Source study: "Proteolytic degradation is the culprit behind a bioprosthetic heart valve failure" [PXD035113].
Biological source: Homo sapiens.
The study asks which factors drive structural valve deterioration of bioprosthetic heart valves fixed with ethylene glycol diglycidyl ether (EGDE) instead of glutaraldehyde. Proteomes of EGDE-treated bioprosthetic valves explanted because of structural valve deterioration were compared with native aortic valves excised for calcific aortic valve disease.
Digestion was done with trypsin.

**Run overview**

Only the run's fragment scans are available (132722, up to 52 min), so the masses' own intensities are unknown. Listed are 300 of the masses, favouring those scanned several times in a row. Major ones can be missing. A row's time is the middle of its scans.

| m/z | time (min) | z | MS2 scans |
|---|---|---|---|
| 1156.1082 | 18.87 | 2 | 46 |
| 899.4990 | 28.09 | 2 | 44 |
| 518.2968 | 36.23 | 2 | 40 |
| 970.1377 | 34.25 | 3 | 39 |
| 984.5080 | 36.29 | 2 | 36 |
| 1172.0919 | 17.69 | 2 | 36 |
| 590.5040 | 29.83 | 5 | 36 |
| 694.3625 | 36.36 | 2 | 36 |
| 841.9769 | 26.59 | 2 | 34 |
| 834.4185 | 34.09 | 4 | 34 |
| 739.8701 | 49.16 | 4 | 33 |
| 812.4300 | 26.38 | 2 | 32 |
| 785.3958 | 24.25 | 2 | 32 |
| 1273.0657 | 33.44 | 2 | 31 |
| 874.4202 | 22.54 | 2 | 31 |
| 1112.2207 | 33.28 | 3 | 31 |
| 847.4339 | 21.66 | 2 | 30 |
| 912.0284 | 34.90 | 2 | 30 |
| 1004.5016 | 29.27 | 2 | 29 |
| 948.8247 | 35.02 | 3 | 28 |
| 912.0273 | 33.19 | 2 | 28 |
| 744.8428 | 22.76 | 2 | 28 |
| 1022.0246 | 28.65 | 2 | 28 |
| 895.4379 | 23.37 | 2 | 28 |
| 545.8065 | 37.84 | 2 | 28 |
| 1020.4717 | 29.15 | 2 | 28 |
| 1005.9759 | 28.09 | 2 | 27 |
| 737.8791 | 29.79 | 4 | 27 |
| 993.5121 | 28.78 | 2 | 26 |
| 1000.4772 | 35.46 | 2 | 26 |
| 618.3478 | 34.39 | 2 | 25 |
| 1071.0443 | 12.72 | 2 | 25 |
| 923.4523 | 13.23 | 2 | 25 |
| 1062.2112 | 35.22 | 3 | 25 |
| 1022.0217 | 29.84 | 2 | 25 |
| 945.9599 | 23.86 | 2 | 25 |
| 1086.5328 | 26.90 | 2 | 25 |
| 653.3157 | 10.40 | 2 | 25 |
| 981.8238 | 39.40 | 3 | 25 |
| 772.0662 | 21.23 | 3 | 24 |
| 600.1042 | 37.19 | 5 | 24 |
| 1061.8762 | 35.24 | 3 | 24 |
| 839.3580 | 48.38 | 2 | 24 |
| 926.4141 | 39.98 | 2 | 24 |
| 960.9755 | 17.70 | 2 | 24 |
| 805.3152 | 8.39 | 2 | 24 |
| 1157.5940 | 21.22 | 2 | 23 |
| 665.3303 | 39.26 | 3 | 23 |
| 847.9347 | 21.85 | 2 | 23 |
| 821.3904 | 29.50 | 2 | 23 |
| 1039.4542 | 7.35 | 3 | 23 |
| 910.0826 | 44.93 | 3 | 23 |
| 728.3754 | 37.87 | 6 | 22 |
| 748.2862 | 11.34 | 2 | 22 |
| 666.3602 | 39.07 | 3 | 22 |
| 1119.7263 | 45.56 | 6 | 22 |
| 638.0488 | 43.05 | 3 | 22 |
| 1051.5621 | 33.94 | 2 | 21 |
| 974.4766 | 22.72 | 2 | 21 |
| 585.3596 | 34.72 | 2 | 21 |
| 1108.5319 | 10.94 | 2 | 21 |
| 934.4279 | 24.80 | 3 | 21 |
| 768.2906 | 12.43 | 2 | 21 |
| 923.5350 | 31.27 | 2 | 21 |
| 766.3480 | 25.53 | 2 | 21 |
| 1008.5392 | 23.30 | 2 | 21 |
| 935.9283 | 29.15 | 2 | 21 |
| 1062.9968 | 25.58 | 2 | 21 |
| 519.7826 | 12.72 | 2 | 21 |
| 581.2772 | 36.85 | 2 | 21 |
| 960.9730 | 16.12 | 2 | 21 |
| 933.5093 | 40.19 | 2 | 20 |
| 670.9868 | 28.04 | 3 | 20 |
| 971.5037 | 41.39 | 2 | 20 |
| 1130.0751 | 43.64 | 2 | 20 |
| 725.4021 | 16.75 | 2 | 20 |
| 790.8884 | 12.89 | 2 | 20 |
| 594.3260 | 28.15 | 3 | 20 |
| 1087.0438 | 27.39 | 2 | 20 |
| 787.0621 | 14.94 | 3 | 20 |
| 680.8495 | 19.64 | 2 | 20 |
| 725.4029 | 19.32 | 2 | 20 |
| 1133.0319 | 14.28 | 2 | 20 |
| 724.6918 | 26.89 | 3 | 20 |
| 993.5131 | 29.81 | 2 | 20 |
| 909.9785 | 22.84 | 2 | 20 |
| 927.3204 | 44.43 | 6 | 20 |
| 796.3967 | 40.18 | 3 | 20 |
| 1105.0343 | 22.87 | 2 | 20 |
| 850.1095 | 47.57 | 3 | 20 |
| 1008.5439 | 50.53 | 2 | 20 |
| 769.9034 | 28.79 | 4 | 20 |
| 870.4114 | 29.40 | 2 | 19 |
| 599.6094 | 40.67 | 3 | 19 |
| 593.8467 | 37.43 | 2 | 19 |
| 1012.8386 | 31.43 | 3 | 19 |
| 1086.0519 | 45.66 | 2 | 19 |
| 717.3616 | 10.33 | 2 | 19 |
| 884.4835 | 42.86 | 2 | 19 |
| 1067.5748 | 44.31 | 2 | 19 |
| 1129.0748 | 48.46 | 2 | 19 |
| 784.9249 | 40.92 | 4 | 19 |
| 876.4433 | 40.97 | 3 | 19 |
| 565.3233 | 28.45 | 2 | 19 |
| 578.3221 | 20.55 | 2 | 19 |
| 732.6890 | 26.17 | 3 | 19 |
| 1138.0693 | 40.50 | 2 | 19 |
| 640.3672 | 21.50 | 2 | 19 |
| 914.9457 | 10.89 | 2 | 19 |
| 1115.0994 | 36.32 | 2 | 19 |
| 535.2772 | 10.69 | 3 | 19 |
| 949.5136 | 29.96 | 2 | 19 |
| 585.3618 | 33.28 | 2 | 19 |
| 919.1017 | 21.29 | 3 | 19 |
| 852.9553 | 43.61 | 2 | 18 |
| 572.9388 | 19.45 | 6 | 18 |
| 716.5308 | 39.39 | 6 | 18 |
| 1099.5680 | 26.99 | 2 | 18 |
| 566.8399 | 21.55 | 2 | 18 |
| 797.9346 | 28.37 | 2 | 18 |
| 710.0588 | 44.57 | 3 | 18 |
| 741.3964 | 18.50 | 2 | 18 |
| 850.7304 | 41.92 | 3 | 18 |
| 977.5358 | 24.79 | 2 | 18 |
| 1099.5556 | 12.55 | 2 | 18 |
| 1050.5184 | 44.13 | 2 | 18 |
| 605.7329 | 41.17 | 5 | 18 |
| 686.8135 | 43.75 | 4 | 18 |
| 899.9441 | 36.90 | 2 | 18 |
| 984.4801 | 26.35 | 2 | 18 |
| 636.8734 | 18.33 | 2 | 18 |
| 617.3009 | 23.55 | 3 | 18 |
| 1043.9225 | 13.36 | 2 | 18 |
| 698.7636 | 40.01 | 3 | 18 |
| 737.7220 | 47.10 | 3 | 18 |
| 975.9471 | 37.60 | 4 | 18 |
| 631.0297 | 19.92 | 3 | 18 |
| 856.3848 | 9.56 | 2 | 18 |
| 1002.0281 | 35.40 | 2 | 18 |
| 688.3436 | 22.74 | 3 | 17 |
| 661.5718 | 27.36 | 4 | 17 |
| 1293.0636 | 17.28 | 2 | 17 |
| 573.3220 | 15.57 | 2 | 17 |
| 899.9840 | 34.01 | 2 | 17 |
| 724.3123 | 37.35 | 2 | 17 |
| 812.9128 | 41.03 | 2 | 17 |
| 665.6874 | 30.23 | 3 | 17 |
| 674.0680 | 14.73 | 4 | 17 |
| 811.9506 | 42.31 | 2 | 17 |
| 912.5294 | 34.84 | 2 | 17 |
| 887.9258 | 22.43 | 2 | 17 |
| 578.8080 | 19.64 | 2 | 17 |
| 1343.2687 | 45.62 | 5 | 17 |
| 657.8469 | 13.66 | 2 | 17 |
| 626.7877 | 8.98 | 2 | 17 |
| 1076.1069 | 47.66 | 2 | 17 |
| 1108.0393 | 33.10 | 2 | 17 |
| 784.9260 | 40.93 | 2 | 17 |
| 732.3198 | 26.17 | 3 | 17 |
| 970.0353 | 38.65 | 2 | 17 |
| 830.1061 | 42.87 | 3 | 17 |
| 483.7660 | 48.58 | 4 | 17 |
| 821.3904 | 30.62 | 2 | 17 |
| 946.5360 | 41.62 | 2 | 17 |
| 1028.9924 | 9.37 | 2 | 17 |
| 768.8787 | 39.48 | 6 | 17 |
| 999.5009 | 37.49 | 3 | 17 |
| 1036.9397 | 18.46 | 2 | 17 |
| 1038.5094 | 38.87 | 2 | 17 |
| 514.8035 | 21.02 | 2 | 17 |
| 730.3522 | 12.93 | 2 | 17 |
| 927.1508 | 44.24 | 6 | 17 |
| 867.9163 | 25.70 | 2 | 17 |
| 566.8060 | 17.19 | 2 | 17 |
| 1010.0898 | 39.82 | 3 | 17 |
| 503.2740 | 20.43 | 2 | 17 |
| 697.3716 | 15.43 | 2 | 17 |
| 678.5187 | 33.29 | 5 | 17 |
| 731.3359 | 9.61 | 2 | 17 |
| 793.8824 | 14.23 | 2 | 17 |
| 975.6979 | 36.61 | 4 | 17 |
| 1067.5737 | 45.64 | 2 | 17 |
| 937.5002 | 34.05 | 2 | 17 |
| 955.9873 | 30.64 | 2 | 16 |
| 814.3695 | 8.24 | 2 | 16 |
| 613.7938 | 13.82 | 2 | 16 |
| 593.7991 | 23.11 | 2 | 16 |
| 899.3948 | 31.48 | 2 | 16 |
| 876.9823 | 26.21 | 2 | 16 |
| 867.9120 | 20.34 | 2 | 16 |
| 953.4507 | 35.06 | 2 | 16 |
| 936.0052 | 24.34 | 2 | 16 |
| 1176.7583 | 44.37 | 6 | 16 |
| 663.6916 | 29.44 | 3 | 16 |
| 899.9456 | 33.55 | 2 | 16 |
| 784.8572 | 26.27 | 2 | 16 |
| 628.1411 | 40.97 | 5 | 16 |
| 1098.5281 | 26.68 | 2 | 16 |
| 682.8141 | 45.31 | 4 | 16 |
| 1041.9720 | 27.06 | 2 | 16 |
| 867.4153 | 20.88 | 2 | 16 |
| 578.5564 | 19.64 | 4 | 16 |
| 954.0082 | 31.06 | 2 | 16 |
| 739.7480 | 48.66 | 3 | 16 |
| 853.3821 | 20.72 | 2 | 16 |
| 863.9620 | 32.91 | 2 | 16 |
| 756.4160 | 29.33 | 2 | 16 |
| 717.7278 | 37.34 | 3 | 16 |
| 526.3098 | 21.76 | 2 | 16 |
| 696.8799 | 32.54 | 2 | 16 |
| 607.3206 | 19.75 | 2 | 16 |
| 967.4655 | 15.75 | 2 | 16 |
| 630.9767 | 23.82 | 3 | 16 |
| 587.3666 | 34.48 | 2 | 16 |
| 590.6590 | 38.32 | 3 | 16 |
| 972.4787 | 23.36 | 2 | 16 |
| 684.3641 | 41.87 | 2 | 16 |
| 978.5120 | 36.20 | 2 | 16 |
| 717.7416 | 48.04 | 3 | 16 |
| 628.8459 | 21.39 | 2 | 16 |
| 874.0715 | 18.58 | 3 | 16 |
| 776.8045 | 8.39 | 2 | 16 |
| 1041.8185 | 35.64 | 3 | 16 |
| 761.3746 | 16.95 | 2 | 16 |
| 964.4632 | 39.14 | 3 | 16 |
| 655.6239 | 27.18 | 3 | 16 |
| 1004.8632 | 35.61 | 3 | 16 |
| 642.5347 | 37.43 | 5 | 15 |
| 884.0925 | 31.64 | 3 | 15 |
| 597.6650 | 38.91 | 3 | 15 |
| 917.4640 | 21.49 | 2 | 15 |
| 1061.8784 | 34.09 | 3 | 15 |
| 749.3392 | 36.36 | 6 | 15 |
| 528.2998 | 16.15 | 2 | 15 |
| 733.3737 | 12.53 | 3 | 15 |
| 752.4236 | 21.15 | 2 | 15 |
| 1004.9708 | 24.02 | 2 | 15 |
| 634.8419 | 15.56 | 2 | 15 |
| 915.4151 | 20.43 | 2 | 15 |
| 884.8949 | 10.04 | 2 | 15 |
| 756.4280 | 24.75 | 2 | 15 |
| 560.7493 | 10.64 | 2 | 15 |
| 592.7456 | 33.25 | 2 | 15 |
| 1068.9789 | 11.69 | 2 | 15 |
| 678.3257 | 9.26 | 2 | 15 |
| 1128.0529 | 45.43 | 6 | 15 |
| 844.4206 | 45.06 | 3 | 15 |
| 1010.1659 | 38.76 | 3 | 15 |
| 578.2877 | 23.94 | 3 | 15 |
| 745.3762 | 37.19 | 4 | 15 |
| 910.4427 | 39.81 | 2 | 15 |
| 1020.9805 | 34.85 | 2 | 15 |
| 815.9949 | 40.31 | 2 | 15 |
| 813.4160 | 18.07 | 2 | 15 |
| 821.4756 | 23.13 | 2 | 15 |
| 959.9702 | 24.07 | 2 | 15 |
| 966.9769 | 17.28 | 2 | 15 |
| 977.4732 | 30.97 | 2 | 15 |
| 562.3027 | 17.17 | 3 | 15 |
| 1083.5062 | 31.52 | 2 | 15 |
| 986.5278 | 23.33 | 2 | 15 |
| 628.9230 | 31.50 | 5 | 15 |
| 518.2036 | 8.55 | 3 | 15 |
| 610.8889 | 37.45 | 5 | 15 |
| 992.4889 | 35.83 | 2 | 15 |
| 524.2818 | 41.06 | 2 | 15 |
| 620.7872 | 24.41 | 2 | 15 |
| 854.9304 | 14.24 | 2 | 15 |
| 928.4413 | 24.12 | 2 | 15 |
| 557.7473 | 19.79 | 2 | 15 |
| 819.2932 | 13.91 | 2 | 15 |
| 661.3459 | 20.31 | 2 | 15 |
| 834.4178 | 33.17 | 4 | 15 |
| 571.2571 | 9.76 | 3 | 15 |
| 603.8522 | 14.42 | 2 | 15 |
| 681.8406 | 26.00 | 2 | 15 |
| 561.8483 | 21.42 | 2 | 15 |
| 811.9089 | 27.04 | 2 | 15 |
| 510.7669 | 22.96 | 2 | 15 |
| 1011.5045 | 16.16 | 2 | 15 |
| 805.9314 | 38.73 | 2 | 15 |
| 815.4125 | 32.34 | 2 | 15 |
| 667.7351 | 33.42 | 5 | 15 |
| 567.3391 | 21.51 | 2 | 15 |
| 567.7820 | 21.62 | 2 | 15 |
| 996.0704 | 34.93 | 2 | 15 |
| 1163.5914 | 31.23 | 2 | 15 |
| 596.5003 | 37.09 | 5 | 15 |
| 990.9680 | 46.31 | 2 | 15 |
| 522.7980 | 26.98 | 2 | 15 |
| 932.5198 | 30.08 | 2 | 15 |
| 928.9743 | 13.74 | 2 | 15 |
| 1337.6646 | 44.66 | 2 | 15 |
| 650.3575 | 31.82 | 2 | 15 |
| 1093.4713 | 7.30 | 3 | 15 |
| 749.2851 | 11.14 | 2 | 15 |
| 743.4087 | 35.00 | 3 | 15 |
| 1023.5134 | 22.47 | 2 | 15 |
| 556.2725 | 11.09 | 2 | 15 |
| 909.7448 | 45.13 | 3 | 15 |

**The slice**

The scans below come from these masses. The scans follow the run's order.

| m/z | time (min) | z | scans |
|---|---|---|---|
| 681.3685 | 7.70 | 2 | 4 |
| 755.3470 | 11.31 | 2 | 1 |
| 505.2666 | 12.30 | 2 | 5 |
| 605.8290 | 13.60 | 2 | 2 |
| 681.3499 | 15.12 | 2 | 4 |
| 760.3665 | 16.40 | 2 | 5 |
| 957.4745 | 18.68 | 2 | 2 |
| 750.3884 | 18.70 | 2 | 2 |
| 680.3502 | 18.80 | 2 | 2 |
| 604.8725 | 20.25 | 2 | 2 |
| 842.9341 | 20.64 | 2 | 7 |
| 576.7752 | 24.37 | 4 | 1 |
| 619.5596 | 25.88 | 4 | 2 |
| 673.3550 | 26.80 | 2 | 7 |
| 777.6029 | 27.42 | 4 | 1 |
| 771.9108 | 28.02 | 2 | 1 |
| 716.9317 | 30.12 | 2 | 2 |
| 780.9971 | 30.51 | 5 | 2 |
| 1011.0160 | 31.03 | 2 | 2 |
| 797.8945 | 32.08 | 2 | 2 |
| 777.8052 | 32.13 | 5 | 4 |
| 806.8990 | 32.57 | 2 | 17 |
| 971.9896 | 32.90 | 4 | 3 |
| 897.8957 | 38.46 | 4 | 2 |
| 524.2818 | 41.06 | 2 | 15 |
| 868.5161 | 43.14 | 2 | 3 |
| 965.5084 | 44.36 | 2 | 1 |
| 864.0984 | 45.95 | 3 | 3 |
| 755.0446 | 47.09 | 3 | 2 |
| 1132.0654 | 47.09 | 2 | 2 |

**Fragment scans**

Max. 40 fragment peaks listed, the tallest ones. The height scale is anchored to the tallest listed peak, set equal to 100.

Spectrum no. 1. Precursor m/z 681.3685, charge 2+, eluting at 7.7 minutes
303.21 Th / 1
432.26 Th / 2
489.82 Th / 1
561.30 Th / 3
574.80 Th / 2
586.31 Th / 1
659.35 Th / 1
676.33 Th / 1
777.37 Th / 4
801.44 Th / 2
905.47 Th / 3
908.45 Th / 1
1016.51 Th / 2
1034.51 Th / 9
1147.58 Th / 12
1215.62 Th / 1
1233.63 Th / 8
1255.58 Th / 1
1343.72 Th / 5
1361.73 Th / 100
Peaks accounted for:
y2 +RK	303.21
y3 +E	432.26
y4 +E	561.30
y5 +N(deam)	676.33
y6 +T	777.37
y7 +K	905.47
y8 +E	1034.51
y9 +I	1147.58
b7	801.44
b10 +EER	1215.62
y8-H2O	1016.51
p	1361.73
Ranked matches:
- TLIEKTN(deam)EERK, secure

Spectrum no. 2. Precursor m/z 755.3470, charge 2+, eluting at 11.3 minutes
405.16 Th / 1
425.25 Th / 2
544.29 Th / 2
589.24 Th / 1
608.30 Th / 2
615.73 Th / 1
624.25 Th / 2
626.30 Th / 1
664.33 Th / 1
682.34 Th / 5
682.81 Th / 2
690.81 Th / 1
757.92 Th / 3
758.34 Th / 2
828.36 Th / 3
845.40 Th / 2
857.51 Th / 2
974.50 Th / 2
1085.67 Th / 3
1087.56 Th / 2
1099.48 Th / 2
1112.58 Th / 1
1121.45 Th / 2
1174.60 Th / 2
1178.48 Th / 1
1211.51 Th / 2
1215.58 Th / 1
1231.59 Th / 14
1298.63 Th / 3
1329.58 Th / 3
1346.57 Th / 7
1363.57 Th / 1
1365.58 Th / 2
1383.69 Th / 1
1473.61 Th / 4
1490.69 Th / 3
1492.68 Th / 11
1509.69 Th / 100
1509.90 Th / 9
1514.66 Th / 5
Peaks accounted for:
y6	682.34
y7 +Y	845.40
y9 +NK	1087.56
y11 +GS	1231.59
b7	828.36
b10++ +YAD	589.24
b12 +SV	1363.57
y6-H2O	664.33
y12-NH3	1329.58
b11-NH3++	624.25
b12-NH3	1346.57
p	1509.69
Ranked matches:
- YDGSNKYYADSVK, secure

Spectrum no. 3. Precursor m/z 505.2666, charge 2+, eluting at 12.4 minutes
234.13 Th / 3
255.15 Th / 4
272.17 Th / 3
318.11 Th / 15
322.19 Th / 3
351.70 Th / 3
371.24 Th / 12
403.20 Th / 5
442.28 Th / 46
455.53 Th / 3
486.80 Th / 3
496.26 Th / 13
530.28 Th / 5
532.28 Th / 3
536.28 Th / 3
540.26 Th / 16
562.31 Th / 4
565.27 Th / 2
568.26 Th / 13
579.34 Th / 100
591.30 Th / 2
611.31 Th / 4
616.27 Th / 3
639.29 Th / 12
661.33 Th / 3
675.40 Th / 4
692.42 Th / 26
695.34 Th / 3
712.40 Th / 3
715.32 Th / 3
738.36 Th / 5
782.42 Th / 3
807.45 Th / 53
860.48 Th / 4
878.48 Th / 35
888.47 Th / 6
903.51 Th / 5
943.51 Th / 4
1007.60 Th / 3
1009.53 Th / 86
Peaks accounted for:
y2 +PR	272.17
y3 +V	371.24
y4 +A	442.28
y5 +H	579.34
y6 +L	692.42
y7 +D	807.45
y8 +A	878.48
b3 +MAD	318.11
b5 +LH	568.26
b6 +A	639.29
b7 +V	738.36
y2-NH3	255.15
y5-NH3	562.31
y6-NH3	675.40
a5	540.26
p-H2O++	496.26
p	1009.53
internal LHA	322.19
Ranked matches:
- MADLHAVPR, secure

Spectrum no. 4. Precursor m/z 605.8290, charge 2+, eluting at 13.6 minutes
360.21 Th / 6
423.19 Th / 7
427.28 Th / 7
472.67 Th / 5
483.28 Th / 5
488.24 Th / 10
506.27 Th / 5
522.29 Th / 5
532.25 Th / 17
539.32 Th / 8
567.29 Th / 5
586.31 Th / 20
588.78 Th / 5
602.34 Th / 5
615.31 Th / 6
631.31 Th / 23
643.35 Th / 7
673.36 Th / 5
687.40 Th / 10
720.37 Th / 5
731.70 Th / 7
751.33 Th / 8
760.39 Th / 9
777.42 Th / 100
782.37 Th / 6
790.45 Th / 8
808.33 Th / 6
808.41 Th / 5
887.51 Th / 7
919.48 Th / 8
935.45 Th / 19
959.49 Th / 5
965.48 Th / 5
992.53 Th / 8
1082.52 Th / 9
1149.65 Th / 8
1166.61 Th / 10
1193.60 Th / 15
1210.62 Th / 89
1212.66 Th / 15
Peaks accounted for:
y4	522.29
y7 +PAS	777.42
y9 +SK	992.53
b9	965.48
y7-NH3	760.39
y8-H2O	887.51
internal PASEFV	631.31
Ranked matches:
- FASKPASEFVK, probable

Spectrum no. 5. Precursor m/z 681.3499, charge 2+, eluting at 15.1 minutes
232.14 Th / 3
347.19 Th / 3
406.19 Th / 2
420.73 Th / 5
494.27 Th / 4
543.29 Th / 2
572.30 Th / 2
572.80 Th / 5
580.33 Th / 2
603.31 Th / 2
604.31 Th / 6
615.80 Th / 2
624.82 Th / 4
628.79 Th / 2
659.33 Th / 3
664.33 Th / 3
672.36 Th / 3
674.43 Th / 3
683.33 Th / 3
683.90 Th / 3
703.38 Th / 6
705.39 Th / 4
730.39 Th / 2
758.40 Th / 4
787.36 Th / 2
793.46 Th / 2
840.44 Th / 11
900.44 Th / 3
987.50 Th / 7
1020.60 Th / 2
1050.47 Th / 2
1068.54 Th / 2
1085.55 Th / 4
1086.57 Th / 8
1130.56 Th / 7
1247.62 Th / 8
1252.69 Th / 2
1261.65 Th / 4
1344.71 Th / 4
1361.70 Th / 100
Peaks accounted for:
y2 +GR	232.14
y5 +EKN(deam)	604.31
y6 +V	703.38
y7 +H	840.44
y7++	420.73
y8 +F	987.50
y9 +V	1086.57
y10++ +G	572.30
b6	659.33
b7 +V	758.40
b10 +EKN(deam)	1130.56
p	1361.70
Ranked matches:
- FAGVFHVEKN(deam)GR, secure

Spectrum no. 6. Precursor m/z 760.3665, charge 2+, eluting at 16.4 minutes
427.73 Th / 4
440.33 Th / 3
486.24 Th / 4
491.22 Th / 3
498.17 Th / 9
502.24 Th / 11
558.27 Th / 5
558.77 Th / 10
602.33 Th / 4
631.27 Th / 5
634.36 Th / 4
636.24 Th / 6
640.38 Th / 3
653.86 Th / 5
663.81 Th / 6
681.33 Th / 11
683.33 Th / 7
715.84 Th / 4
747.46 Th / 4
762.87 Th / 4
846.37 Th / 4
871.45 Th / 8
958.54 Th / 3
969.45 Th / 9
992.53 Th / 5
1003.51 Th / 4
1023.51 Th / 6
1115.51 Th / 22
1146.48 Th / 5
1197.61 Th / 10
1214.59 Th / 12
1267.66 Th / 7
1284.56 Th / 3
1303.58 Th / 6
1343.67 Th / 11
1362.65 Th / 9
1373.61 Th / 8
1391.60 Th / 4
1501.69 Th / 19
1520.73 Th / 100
Peaks accounted for:
y8	871.45
y10 +DE	1115.51
y10++	558.27
y11 +V	1214.59
y12++ +F	681.33
b10	1146.48
b13 +GVA	1373.61
y12-H2O	1343.67
y13-H2O++	715.84
b6-H2O	631.27
b12-H2O	1284.56
Ranked matches:
- ASFVDEHTVC(cam)GVAK, probable

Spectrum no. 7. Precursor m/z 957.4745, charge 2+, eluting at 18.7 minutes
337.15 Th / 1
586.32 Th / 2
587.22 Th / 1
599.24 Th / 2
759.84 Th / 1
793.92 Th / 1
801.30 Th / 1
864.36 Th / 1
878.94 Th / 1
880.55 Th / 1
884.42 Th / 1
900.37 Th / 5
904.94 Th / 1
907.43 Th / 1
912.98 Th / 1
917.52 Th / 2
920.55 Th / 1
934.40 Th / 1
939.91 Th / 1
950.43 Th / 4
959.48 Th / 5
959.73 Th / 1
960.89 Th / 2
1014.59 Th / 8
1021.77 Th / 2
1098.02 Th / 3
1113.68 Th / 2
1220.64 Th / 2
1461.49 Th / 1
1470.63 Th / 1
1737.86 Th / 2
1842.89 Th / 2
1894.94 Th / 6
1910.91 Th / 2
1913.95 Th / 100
Peaks accounted for:
y9	917.52
y10 +P	1014.59
y18	1842.89
b6	599.24
b8 +SD	801.30
b9 +V	900.37
b15	1470.63
b18++ +VVV	884.42
y17-H2O	1737.86
p	1913.95
Ranked matches:
- ASHTSDSDVPSGVTEVVVK, probable

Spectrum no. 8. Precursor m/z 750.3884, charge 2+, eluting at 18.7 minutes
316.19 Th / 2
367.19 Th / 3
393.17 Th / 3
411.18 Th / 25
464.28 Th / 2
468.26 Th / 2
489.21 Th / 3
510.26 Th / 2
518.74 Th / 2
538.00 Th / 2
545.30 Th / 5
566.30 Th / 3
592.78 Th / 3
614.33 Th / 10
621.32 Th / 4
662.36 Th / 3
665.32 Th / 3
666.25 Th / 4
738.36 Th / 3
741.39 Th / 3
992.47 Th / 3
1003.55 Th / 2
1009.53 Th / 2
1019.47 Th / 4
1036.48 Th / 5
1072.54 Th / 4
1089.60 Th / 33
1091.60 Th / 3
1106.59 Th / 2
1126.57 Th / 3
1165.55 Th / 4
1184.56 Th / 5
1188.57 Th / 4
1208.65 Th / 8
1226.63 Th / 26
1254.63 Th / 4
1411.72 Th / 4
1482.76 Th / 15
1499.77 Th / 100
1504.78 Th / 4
Peaks accounted for:
y4	464.28
y10	1089.60
y10++	545.30
y11 +H	1226.63
b3 +C(cam)LH	411.18
b5 +PL	621.32
b9	1036.48
b9++	518.74
y10-NH3	1072.54
y11-H2O	1208.65
b3-H2O	393.17
b9-NH3	1019.47
b10-H2O	1165.55
p-H2O++	741.39
p	1499.77
Ranked matches:
- C(cam)LHPLANETFVAK, probable

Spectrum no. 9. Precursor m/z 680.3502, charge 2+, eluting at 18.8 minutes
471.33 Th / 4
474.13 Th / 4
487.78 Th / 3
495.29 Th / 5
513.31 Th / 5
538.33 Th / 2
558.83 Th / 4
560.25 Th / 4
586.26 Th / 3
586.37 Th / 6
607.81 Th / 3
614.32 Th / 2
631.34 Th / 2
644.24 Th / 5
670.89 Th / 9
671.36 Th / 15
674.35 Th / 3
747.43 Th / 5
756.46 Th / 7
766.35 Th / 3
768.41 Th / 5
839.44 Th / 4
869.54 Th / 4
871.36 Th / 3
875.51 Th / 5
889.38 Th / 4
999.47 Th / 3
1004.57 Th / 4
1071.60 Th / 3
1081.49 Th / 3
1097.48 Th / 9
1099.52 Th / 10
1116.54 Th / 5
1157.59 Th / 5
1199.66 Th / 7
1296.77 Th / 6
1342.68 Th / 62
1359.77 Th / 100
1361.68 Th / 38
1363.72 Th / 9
Peaks accounted for:
y4	471.33
y7 +GLD	756.46
y8 +L	869.54
y10 +SD	1071.60
b8	889.38
b10 +KV	1116.54
y11-NH3++	607.81
b4-NH3	474.13
b6-NH3	644.24
b8-H2O	871.36
b9-H2O	999.47
b10-NH3	1099.52
Ranked matches:
- QC(cam)SDLGLDKVPK, probable

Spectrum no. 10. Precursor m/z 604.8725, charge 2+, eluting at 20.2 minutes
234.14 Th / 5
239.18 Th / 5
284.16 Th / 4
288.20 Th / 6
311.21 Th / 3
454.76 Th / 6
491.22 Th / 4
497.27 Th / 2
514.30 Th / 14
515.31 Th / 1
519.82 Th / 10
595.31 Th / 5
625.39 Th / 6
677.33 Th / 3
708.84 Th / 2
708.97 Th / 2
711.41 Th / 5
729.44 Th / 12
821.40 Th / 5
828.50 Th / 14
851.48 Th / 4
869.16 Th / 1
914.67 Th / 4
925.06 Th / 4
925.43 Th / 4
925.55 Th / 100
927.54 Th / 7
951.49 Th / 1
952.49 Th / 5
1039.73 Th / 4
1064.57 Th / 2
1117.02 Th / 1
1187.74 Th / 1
Peaks accounted for: none
Ranked matches: unknown

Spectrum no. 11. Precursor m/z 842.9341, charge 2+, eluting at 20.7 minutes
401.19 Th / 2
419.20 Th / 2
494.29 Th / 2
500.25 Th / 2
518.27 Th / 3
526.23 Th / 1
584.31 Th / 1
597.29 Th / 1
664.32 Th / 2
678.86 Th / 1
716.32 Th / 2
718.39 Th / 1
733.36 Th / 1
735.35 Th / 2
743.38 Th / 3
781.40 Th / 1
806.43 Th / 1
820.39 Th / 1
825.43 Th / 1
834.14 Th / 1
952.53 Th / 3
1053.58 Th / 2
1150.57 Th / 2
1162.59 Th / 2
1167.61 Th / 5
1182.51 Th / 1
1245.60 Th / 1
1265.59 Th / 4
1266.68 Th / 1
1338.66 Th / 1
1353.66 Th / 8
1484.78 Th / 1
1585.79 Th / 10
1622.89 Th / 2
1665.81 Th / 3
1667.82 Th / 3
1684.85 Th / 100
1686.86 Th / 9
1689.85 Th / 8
Peaks accounted for:
y4	494.29
y10	1167.61
y10++	584.31
y11 +V	1266.68
y13 +MS	1484.78
y14 +T	1585.79
b4	419.20
b5 +V	518.27
b12	1338.66
y6-H2O	718.39
y10-NH3	1150.57
b4-H2O	401.19
b5-H2O	500.25
b7-H2O	716.32
Ranked matches:
- VTMSVDTSKNQFSLK, probable

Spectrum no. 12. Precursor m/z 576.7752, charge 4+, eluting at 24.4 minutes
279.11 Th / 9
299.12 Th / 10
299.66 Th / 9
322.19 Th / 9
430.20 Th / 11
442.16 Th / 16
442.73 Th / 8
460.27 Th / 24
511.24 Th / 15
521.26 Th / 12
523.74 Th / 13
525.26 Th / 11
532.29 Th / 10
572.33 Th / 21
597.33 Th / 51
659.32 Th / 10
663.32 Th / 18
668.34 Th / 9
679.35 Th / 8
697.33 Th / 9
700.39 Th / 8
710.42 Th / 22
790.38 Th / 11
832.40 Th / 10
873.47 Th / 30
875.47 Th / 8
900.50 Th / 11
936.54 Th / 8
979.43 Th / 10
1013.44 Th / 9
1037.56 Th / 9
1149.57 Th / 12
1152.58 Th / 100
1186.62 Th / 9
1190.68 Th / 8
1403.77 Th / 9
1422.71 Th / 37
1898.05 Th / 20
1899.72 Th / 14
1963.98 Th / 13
Peaks accounted for: none
Ranked matches: unassigned

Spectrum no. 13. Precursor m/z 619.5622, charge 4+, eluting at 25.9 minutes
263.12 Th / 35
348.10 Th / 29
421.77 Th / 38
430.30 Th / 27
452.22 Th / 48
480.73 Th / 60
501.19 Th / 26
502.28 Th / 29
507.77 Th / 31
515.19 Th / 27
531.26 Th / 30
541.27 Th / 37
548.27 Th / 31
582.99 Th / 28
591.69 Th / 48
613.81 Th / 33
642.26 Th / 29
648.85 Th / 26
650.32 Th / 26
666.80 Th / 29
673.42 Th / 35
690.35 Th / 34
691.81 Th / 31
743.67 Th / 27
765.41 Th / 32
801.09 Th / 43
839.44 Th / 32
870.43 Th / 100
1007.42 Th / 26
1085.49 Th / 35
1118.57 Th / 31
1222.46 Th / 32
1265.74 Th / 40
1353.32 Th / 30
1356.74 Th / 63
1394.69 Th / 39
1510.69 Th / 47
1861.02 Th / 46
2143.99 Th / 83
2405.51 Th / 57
Peaks accounted for:
y4	430.30
y6 +DK	673.42
y9++ +DSQ	502.28
y10 +D	1118.57
y12 +EF	1394.69
b6	650.32
b10++	541.27
Ranked matches:
- ILNN(deam)GHAFNVEFDDSQDKAVLK, favoured
- ILN(deam)NGHAFNVEFDDSQDKAVLK, outside chance
The peaks do not settle the modification site.

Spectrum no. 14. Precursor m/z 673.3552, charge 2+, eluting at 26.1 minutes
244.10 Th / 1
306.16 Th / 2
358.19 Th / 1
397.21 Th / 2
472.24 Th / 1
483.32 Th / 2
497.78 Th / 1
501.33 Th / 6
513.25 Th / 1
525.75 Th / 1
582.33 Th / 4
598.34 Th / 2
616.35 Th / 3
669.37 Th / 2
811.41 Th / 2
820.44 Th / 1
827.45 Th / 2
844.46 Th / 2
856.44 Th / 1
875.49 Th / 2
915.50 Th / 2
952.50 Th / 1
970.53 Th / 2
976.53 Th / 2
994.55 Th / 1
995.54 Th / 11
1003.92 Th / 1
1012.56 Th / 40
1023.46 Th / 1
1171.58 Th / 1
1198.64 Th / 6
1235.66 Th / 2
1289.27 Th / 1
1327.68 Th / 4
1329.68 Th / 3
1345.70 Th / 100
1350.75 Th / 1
Peaks accounted for:
y4	501.33
y5 +D	616.35
y7 +ID	844.46
y8 +A	915.50
y9 +P	1012.56
y10 +W	1198.64
b10	1171.58
y4-H2O	483.32
y5-H2O	598.34
y9-H2O	994.55
y9-NH3	995.54
y9-H2O++	497.78
a2	306.16
p	1345.70
internal PAID	397.21
Ranked matches:
- FWPAIDDGLRR, secure

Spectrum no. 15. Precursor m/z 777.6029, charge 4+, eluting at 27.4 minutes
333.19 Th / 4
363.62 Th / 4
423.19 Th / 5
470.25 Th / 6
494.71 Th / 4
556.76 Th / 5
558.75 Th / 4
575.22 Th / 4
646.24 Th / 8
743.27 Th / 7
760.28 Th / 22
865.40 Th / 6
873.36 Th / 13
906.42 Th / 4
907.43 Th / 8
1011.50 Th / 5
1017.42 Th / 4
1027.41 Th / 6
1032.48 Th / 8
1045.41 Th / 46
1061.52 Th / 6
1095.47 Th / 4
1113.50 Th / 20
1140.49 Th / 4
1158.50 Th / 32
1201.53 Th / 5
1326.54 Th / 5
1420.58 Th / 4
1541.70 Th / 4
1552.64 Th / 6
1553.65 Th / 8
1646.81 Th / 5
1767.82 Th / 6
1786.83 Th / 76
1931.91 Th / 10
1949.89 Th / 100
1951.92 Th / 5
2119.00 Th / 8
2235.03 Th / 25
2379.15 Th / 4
Peaks accounted for:
y2 +WK	333.19
y3 +H	470.25
y6 +SWY	906.42
y12	1541.70
y14++ +ST	865.40
y15 +G	1786.83
y16 +Y	1949.89
y19 +N(deam)GL	2235.03
b5	646.24
b6 +N	760.28
b7 +L	873.36
b8++ +N(deam)	494.71
b9 +G	1045.41
b10 +L	1158.50
y16-H2O	1931.91
b6-NH3	743.27
b9-H2O	1027.41
b10-H2O	1140.49
a9	1017.42
Ranked matches:
- NC(cam)HYANLN(deam)GLYGSTVDHQGVSWYHWK, probable

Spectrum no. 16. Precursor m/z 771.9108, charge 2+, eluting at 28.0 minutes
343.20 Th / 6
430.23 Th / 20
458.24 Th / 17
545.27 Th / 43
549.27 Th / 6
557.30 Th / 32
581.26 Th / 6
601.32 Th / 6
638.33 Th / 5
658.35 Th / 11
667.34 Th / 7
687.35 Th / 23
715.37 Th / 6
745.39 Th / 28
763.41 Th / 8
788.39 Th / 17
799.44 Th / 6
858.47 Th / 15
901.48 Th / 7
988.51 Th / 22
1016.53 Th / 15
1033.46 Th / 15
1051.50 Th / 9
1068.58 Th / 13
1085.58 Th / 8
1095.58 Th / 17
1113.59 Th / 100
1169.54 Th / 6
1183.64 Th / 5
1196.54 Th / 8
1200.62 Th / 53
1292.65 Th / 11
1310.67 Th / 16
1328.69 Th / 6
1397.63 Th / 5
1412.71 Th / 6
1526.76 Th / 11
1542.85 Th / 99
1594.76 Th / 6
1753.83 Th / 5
Peaks accounted for:
y4	458.24
y5 +S	545.27
y6 +L	658.35
y7 +S	745.39
y8 +L	858.47
y10 +GT	1016.53
y11 +P	1113.59
y11++	557.30
y12 +S	1200.62
y13 +Q	1328.69
y14++ +T	715.37
b3 +LTQ	343.20
b4 +S	430.23
b11	1085.58
y11-H2O	1095.58
y13-H2O	1310.67
y14-NH3	1412.71
b7-H2O	667.34
p-NH3++	763.41
Ranked matches:
- LTQSPGTLSLSPGER, secure

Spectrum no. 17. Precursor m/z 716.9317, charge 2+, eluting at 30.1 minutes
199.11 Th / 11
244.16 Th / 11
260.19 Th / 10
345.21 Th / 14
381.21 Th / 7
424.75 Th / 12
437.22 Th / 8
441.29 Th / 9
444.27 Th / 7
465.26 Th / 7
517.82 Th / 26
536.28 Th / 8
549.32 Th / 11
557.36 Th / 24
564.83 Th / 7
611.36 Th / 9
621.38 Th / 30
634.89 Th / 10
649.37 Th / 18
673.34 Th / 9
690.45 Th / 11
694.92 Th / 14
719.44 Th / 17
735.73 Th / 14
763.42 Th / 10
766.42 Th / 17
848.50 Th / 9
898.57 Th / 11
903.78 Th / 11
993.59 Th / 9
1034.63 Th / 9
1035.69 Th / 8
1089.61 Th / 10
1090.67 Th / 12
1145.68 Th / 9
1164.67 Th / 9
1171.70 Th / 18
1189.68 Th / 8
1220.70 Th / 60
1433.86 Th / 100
Peaks accounted for:
y2 +PK	244.16
y3 +T	345.21
y4 +V	444.27
y5 +I	557.36
y9	1034.63
y9++	517.82
y11 +GE	1220.70
b5	536.28
b6 +L	649.37
b7 +N	763.42
b11	1189.68
y10-H2O	1145.68
b4-H2O	381.21
b11-H2O	1171.70
Ranked matches:
- LVGEHLNIIVTPK, secure

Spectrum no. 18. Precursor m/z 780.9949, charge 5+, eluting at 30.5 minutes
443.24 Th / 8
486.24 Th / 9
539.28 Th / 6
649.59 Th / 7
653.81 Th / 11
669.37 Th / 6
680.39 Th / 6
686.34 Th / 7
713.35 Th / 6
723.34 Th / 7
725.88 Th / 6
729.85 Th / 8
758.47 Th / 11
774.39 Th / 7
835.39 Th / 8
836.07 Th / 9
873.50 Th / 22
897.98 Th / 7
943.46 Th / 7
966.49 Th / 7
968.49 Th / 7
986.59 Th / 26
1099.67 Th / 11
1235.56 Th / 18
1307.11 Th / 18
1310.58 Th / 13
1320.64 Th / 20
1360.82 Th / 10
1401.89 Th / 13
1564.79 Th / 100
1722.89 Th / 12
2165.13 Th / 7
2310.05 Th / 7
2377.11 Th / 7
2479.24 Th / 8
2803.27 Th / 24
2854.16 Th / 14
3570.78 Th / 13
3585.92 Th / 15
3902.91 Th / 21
Peaks accounted for:
y8	758.47
b6	713.35
b11	1310.58
b24	2803.27
Ranked matches:
- SFVHLEPM(ox)SHELPC(cam)GHTQTVQAHYILNGGTLLGLK, outside chance
- SFVHLEP(ox)MSHELPC(cam)GHTQTVQAHYILNGGTLLGLK, outside chance
The peaks do not settle the modification site.

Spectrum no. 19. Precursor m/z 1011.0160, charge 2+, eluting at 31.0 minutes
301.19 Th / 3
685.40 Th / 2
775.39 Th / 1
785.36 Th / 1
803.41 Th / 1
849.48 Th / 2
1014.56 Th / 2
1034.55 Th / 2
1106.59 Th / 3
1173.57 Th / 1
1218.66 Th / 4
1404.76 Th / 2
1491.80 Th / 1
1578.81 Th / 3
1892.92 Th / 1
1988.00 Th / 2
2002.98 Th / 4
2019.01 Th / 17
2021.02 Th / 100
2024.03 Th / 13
Peaks accounted for:
y3 +PGK	301.19
y6 +QQK	685.40
y8 +WY	1034.55
y10 +LA	1218.66
b11	1173.57
b8-H2O	785.36
p	2021.02
Ranked matches:
- AS(-h2o)QGISNYLAWYQQKPGK, outside chance
- ASQGIS(-h2o)NYLAWYQQKPGK, outside chance
The peaks do not settle the modification site.

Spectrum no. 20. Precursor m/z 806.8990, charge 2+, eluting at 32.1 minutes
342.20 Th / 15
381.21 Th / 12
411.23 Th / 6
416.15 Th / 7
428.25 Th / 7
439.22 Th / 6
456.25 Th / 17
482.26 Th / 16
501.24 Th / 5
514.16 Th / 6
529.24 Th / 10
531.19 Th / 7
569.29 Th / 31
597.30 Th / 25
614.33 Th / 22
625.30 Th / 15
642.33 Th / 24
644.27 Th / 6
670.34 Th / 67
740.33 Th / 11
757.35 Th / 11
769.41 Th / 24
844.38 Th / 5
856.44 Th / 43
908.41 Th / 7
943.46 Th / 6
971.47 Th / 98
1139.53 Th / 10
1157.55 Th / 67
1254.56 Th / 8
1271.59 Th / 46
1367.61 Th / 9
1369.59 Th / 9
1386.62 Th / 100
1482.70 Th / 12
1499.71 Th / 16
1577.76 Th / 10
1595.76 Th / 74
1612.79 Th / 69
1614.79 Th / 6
Peaks accounted for:
y3 +FSK	381.21
y4 +T	482.26
y5 +S	569.29
y6 +T	670.34
y7 +V	769.41
y8 +S	856.44
y9 +D	971.47
y10 +W	1157.55
y11 +N	1271.59
y12 +D	1386.62
y13 +L	1499.71
b3 +LLD	342.20
b4 +N	456.25
b5 +W	642.33
b6 +D	757.35
b7 +S	844.38
b8 +V	943.46
y10-H2O	1139.53
y11-NH3	1254.56
y12-NH3	1369.59
b4-NH3	439.22
b5-NH3	625.30
b6-NH3	740.33
a5	614.33
p	1612.79
internal DNW	416.15
internal LDNW	529.24
Ranked matches:
- LLDNWDSVTSTFSK, secure

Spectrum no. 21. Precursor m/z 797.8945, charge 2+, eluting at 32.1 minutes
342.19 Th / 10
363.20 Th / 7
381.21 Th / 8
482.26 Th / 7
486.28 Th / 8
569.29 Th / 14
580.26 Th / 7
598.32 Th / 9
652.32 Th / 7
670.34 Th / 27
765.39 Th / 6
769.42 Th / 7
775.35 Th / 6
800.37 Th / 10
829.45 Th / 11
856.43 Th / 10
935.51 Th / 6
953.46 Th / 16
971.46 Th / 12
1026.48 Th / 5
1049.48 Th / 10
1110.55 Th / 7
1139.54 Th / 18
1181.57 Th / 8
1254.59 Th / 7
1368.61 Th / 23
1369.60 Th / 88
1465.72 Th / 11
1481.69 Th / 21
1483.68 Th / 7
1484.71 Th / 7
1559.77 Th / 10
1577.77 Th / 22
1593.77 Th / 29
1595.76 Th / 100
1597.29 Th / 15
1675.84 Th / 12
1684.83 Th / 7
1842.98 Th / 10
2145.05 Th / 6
Against scan 20, this peptide measures about 18.01 Da lighter. Shared peaks include that scan's y3, y4, y5, y6, y7 and y8. Shifted by that mass: that scan's y9 to 953.46, y10 to 1139.54, y12 to 1368.61, y13 to 1481.69.
Peaks accounted for:
y3 +FSK	381.21
y4 +T	482.26
y5 +S	569.29
y6 +T	670.34
y7 +V	769.42
y8 +S	856.43
y9 +D(-h2o)	953.46
y10 +W	1139.54
y12 +DN	1368.61
y13 +L	1481.69
b9	1026.48
y3-H2O	363.20
y6-H2O	652.32
Ranked matches:
- LLDNWD(-h2o)SVTSTFSK, favoured

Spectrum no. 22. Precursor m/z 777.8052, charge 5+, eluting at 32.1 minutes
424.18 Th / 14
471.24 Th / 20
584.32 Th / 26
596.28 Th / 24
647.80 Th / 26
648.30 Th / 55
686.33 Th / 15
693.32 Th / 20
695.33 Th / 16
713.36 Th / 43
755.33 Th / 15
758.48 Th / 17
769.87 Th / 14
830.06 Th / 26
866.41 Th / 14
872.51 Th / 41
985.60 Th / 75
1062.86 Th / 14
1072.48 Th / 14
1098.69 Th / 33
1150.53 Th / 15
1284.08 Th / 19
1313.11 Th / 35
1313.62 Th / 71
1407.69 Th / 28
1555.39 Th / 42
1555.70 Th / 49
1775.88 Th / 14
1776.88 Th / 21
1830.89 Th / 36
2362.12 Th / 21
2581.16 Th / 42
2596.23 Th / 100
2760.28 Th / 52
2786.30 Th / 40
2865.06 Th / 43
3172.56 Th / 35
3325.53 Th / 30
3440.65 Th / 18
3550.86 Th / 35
Peaks accounted for:
y8	758.48
y9 +N	872.51
y10 +L	985.60
y11 +I	1098.69
y29	3172.56
b4	471.24
b5 +L	584.32
b6 +E	713.36
b11++	647.80
b12 +L	1407.69
b12-H2O++	695.33
b30-NH3	3325.53
b32-H2O++	1775.88
Ranked matches:
- SFVHLEPMSHELPC(cam)GHTQTVQAHYILNGGTLLGLK, probable

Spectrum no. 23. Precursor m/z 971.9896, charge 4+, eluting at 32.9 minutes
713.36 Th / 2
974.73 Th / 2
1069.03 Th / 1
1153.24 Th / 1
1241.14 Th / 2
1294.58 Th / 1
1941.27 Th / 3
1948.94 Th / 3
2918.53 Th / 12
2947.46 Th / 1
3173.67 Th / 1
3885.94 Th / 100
Peaks accounted for:
b6	713.36
b11	1294.58
Ranked matches:
- SFVHLEPMSHELPC(cam)GHTQTVQAHYILNGGTLLGLK, uncertain

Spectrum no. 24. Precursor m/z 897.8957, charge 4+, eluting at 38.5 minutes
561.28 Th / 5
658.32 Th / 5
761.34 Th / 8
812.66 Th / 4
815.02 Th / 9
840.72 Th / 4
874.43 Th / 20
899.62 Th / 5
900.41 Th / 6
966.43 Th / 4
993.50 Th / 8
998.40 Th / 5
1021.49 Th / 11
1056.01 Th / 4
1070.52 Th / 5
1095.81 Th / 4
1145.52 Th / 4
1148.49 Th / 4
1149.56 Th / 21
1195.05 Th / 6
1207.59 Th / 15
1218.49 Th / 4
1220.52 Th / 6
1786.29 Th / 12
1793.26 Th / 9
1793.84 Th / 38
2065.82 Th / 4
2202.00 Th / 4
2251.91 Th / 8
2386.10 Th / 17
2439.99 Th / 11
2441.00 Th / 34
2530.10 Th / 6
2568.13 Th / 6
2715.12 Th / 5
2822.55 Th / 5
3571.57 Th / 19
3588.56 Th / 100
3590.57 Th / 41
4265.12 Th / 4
Peaks accounted for:
y9	1070.52
y10 +H	1207.59
y17++	998.40
y21	2439.99
y21++	1220.52
y22 +Q	2568.13
y23 +F	2715.12
y28+++	1095.81
b6	761.34
b7 +L	874.43
b8 +F	1021.49
b9 +Q	1149.56
b11-H2O++	658.32
b19-NH3	2251.91
a8	993.50
Ranked matches:
- FRC(cam)PEALFQPSFLGM(ox)ESC(cam)GIHETTFNSIMK with a calcium ion in place of two protons (+37.947 Da) (unlocalised), uncertain

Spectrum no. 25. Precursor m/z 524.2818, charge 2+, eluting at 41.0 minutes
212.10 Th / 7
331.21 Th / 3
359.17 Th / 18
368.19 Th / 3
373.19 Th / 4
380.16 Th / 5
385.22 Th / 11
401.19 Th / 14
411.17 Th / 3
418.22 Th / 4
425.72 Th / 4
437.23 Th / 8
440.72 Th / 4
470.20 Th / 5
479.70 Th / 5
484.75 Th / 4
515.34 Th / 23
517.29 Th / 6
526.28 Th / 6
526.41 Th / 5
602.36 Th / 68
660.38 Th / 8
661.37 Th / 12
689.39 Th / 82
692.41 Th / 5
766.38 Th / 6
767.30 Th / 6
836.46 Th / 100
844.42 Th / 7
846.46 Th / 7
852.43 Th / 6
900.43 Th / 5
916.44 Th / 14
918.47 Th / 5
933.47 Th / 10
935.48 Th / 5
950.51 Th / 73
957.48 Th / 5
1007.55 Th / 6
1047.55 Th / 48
Peaks accounted for:
y4	515.34
y5 +S	602.36
y7 +FS	836.46
y8 +N	950.51
b2 +PN	212.10
b3 +F	359.17
y3-NH3	385.22
y8-NH3	933.47
Ranked matches:
- PNFSSLNLR, secure

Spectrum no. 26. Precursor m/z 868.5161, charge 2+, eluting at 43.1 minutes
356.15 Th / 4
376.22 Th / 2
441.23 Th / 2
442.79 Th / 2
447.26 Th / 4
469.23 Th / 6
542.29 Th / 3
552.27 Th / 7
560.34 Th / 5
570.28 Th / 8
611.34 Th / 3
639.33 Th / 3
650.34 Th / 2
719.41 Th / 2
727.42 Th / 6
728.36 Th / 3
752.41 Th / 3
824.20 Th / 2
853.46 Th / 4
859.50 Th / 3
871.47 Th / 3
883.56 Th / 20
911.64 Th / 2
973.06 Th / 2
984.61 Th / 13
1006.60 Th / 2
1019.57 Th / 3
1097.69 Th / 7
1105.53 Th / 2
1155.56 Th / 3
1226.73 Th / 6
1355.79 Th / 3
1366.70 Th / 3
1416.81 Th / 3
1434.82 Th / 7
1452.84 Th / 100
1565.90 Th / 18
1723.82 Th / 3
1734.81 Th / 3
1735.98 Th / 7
Peaks accounted for:
y3 +TQK	376.22
y4 +A	447.26
y5 +L	560.34
y8 +PLI	883.56
y9 +T	984.61
y10 +L	1097.69
y11 +E	1226.73
y12 +E	1355.79
y13 +P	1452.84
y14 +L	1565.90
b6	639.33
b7 +L	752.41
b8 +T	853.46
y13-H2O	1434.82
a6	611.34
p-H2O++	859.50
internal PEE	356.15
internal ELTP	441.23
internal LPEE	469.23
Ranked matches:
- GLLPEELTPLILATQK, secure

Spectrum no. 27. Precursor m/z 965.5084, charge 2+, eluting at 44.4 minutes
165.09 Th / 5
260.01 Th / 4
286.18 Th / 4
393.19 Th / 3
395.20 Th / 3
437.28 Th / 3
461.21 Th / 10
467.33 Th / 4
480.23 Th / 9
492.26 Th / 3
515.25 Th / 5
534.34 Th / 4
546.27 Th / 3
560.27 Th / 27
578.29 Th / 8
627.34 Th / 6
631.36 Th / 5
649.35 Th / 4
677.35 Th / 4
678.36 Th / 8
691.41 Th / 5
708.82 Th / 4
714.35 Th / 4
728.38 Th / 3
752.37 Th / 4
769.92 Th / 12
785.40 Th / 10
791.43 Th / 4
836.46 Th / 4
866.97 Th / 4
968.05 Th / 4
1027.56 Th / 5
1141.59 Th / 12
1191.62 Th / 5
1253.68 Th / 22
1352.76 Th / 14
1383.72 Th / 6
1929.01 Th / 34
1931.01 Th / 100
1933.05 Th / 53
Peaks accounted for:
y6	785.40
y10	1253.68
y10++	627.34
y11 +V	1352.76
y13++ +SV	769.92
b5	578.29
b6 +V	677.35
y3-H2O	395.20
b4-H2O	461.21
b5-H2O	560.27
a6	649.35
internal SVV	286.18
Ranked matches:
- DYLSVVLNQLC(cam)VLHEK, favoured

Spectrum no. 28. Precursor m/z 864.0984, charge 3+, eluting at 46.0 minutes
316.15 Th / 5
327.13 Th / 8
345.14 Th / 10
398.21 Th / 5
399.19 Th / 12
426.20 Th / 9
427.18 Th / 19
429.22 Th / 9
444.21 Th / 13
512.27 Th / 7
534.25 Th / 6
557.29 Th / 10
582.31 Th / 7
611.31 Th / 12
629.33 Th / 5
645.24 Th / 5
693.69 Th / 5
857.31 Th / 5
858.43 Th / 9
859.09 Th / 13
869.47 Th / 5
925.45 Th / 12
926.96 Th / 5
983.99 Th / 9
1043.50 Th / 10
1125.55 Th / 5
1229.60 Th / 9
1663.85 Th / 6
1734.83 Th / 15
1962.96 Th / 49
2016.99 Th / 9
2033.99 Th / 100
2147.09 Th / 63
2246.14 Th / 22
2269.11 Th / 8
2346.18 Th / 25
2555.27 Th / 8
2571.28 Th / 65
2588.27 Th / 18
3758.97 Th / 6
Peaks accounted for:
y4	534.25
y9	1043.50
y10 +W	1229.60
y15	1734.83
y16++ +D	925.45
y17 +L	1962.96
y18 +A	2033.99
y19 +I	2147.09
y20 +V	2246.14
b3 +QDT	345.14
b4 +V	444.21
b5 +I	557.29
y18-NH3	2016.99
b3-H2O	327.13
b4-H2O	426.20
b4-NH3	427.18
b6-NH3	611.31
b21-H2O	2269.11
p-NH3+++	858.43
Ranked matches:
- QDTVIALDALSAYWIASHTTEER, probable

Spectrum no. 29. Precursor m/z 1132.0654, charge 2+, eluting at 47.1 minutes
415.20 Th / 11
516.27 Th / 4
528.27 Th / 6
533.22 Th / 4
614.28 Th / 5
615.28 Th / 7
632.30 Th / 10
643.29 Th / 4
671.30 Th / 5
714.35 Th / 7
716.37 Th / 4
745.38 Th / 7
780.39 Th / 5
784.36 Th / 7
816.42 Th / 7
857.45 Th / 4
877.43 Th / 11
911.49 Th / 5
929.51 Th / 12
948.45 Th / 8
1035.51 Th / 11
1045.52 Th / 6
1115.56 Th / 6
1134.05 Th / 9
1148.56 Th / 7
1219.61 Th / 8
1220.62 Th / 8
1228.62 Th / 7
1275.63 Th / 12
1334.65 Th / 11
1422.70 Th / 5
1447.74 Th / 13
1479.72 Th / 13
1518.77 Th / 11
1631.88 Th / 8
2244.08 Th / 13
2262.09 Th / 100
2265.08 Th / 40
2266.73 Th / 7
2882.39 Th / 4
Peaks accounted for:
y4	415.20
y6 +WI	714.35
y7 +Y	877.43
y8 +A	948.45
y10 +LS	1148.56
y11 +A	1219.61
y12 +D	1334.65
y13 +L	1447.74
y14 +A	1518.77
b5	533.22
b7 +VI	745.38
b8 +A	816.42
b11 +LDA	1115.56
b12 +L	1228.62
b6-H2O	614.28
b9-H2O	911.49
y11 M+1	1220.62
Ranked matches:
- STQDTVIALDALSAYWIASHT, secure

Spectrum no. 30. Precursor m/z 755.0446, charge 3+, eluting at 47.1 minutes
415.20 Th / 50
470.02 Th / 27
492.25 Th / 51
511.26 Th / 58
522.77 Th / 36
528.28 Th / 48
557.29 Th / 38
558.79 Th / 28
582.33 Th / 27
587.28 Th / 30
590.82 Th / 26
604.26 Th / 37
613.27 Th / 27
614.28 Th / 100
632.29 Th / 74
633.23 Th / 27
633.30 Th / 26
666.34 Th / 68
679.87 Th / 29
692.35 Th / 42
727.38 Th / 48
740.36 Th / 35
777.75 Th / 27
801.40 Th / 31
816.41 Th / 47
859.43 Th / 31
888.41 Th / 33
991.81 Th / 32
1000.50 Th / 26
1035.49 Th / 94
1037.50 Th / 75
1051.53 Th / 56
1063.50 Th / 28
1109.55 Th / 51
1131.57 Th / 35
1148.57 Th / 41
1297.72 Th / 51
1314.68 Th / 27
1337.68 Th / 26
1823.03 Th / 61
Peaks accounted for:
y5	528.28
y9	1035.49
y10 +L	1148.57
y19+++	692.35
b6	632.29
b8 +IA	816.41
b6-H2O	614.28
Ranked matches:
- STQDTVIALDALSAYWIASHT, probable

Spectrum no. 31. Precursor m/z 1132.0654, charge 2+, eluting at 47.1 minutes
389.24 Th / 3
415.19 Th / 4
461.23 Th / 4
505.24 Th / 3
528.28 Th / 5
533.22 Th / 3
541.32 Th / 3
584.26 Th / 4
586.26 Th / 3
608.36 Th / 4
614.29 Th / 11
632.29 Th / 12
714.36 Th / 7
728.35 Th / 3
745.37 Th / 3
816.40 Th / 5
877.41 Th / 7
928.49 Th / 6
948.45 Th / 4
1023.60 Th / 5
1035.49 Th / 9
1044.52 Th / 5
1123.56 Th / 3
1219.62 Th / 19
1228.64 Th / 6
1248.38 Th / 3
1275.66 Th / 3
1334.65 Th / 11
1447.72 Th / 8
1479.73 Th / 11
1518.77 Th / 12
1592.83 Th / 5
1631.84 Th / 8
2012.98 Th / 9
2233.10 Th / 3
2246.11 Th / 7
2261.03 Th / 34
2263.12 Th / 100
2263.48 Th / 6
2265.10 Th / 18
Same precursor as scan 29 and at about the same time. The peaks in common include scan 29's y4, y6, y7, y8, y11, y12, y13 and y14.
Peaks accounted for:
y4	415.19
y5 +I	528.28
y6 +W	714.36
y7 +Y	877.41
y8 +A	948.45
y9 +S	1035.49
y11 +AL	1219.62
y12 +D	1334.65
y13 +L	1447.72
y14 +A	1518.77
y15 +I	1631.84
b5	533.22
b6 +V	632.29
b7 +I	745.37
b8 +A	816.40
b10 +LD	1044.52
b12 +AL	1228.64
b7-NH3	728.35
p-NH3++	1123.56
p	2263.12
Ranked matches:
- STQDTVIALDALSAYWIASHT, secure

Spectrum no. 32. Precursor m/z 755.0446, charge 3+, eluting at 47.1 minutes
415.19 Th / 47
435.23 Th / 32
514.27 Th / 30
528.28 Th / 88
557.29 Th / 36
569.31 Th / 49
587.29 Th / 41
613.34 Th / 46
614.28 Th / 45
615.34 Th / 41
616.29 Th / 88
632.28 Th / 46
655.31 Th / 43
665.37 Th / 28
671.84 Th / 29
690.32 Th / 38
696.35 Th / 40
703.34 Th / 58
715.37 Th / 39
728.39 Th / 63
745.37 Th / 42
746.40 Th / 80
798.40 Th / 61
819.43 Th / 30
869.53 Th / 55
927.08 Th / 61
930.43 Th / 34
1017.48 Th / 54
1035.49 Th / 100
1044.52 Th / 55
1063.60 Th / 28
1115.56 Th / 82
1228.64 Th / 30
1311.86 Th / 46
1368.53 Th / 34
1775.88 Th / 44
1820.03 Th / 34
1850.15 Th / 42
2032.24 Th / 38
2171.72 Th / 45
The same precursor as scan 30 and at about the same time. Shared peaks include scan 30's b6, y5 and y9.
Peaks accounted for:
y4	415.19
y5 +I	528.28
y9	1035.49
b6	632.28
b7 +I	745.37
b10 +ALD	1044.52
b11 +A	1115.56
b12 +L	1228.64
y9-H2O	1017.48
b6-H2O	614.28
b8-H2O	798.40
Ranked matches:
- STQDTVIALDALSAYWIASHT, probable

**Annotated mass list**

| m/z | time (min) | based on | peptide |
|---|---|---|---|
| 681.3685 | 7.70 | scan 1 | TLIEKTN(deam)EERK |
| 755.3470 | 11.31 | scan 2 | YDGSNKYYADSVK |
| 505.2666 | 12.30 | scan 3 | MADLHAVPR |
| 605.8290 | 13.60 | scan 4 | FASKPASEFVK |
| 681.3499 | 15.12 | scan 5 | FAGVFHVEKN(deam)GR |
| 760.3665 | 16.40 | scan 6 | ASFVDEHTVC(cam)GVAK |
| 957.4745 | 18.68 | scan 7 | ASHTSDSDVPSGVTEVVVK |
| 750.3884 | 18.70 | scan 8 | C(cam)LHPLANETFVAK |
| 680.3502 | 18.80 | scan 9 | QC(cam)SDLGLDKVPK |
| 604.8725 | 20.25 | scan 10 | no label |
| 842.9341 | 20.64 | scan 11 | VTMSVDTSKNQFSLK |
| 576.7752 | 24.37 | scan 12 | no label |
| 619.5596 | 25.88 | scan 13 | ILNN(deam)GHAFNVEFDDSQDKAVLK (site uncertain) |
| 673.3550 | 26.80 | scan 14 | FWPAIDDGLRR |
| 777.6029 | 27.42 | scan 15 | NC(cam)HYANLN(deam)GLYGSTVDHQGVSWYHWK |
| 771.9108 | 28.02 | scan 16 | LTQSPGTLSLSPGER |
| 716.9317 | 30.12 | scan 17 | LVGEHLNIIVTPK |
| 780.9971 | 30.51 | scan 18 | SFVHLEPM(ox)SHELPC(cam)GHTQTVQAHYILNGGTLLGLK (only a guess) |
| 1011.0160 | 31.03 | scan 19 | AS(-h2o)QGISNYLAWYQQKPGK (only a guess) |
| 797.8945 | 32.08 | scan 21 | LLDNWD(-h2o)SVTSTFSK (uncertain) |
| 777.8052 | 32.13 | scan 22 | SFVHLEPMSHELPC(cam)GHTQTVQAHYILNGGTLLGLK |
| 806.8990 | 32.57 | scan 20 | LLDNWDSVTSTFSK |
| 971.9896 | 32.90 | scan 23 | SFVHLEPMSHELPC(cam)GHTQTVQAHYILNGGTLLGLK (uncertain) |
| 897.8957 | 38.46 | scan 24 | FRC(cam)PEALFQPSFLGM(ox)ESC(cam)GIHETTFNSIMK with a calcium ion in place of two protons (+37.947 Da) (unlocalised) (only a guess) |
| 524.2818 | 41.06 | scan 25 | PNFSSLNLR |
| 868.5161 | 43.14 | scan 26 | GLLPEELTPLILATQK |
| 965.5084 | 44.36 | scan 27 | DYLSVVLNQLC(cam)VLHEK (uncertain) |
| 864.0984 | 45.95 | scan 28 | QDTVIALDALSAYWIASHTTEER |
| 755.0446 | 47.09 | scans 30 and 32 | STQDTVIALDALSAYWIASHT |
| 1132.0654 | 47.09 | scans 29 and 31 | STQDTVIALDALSAYWIASHT |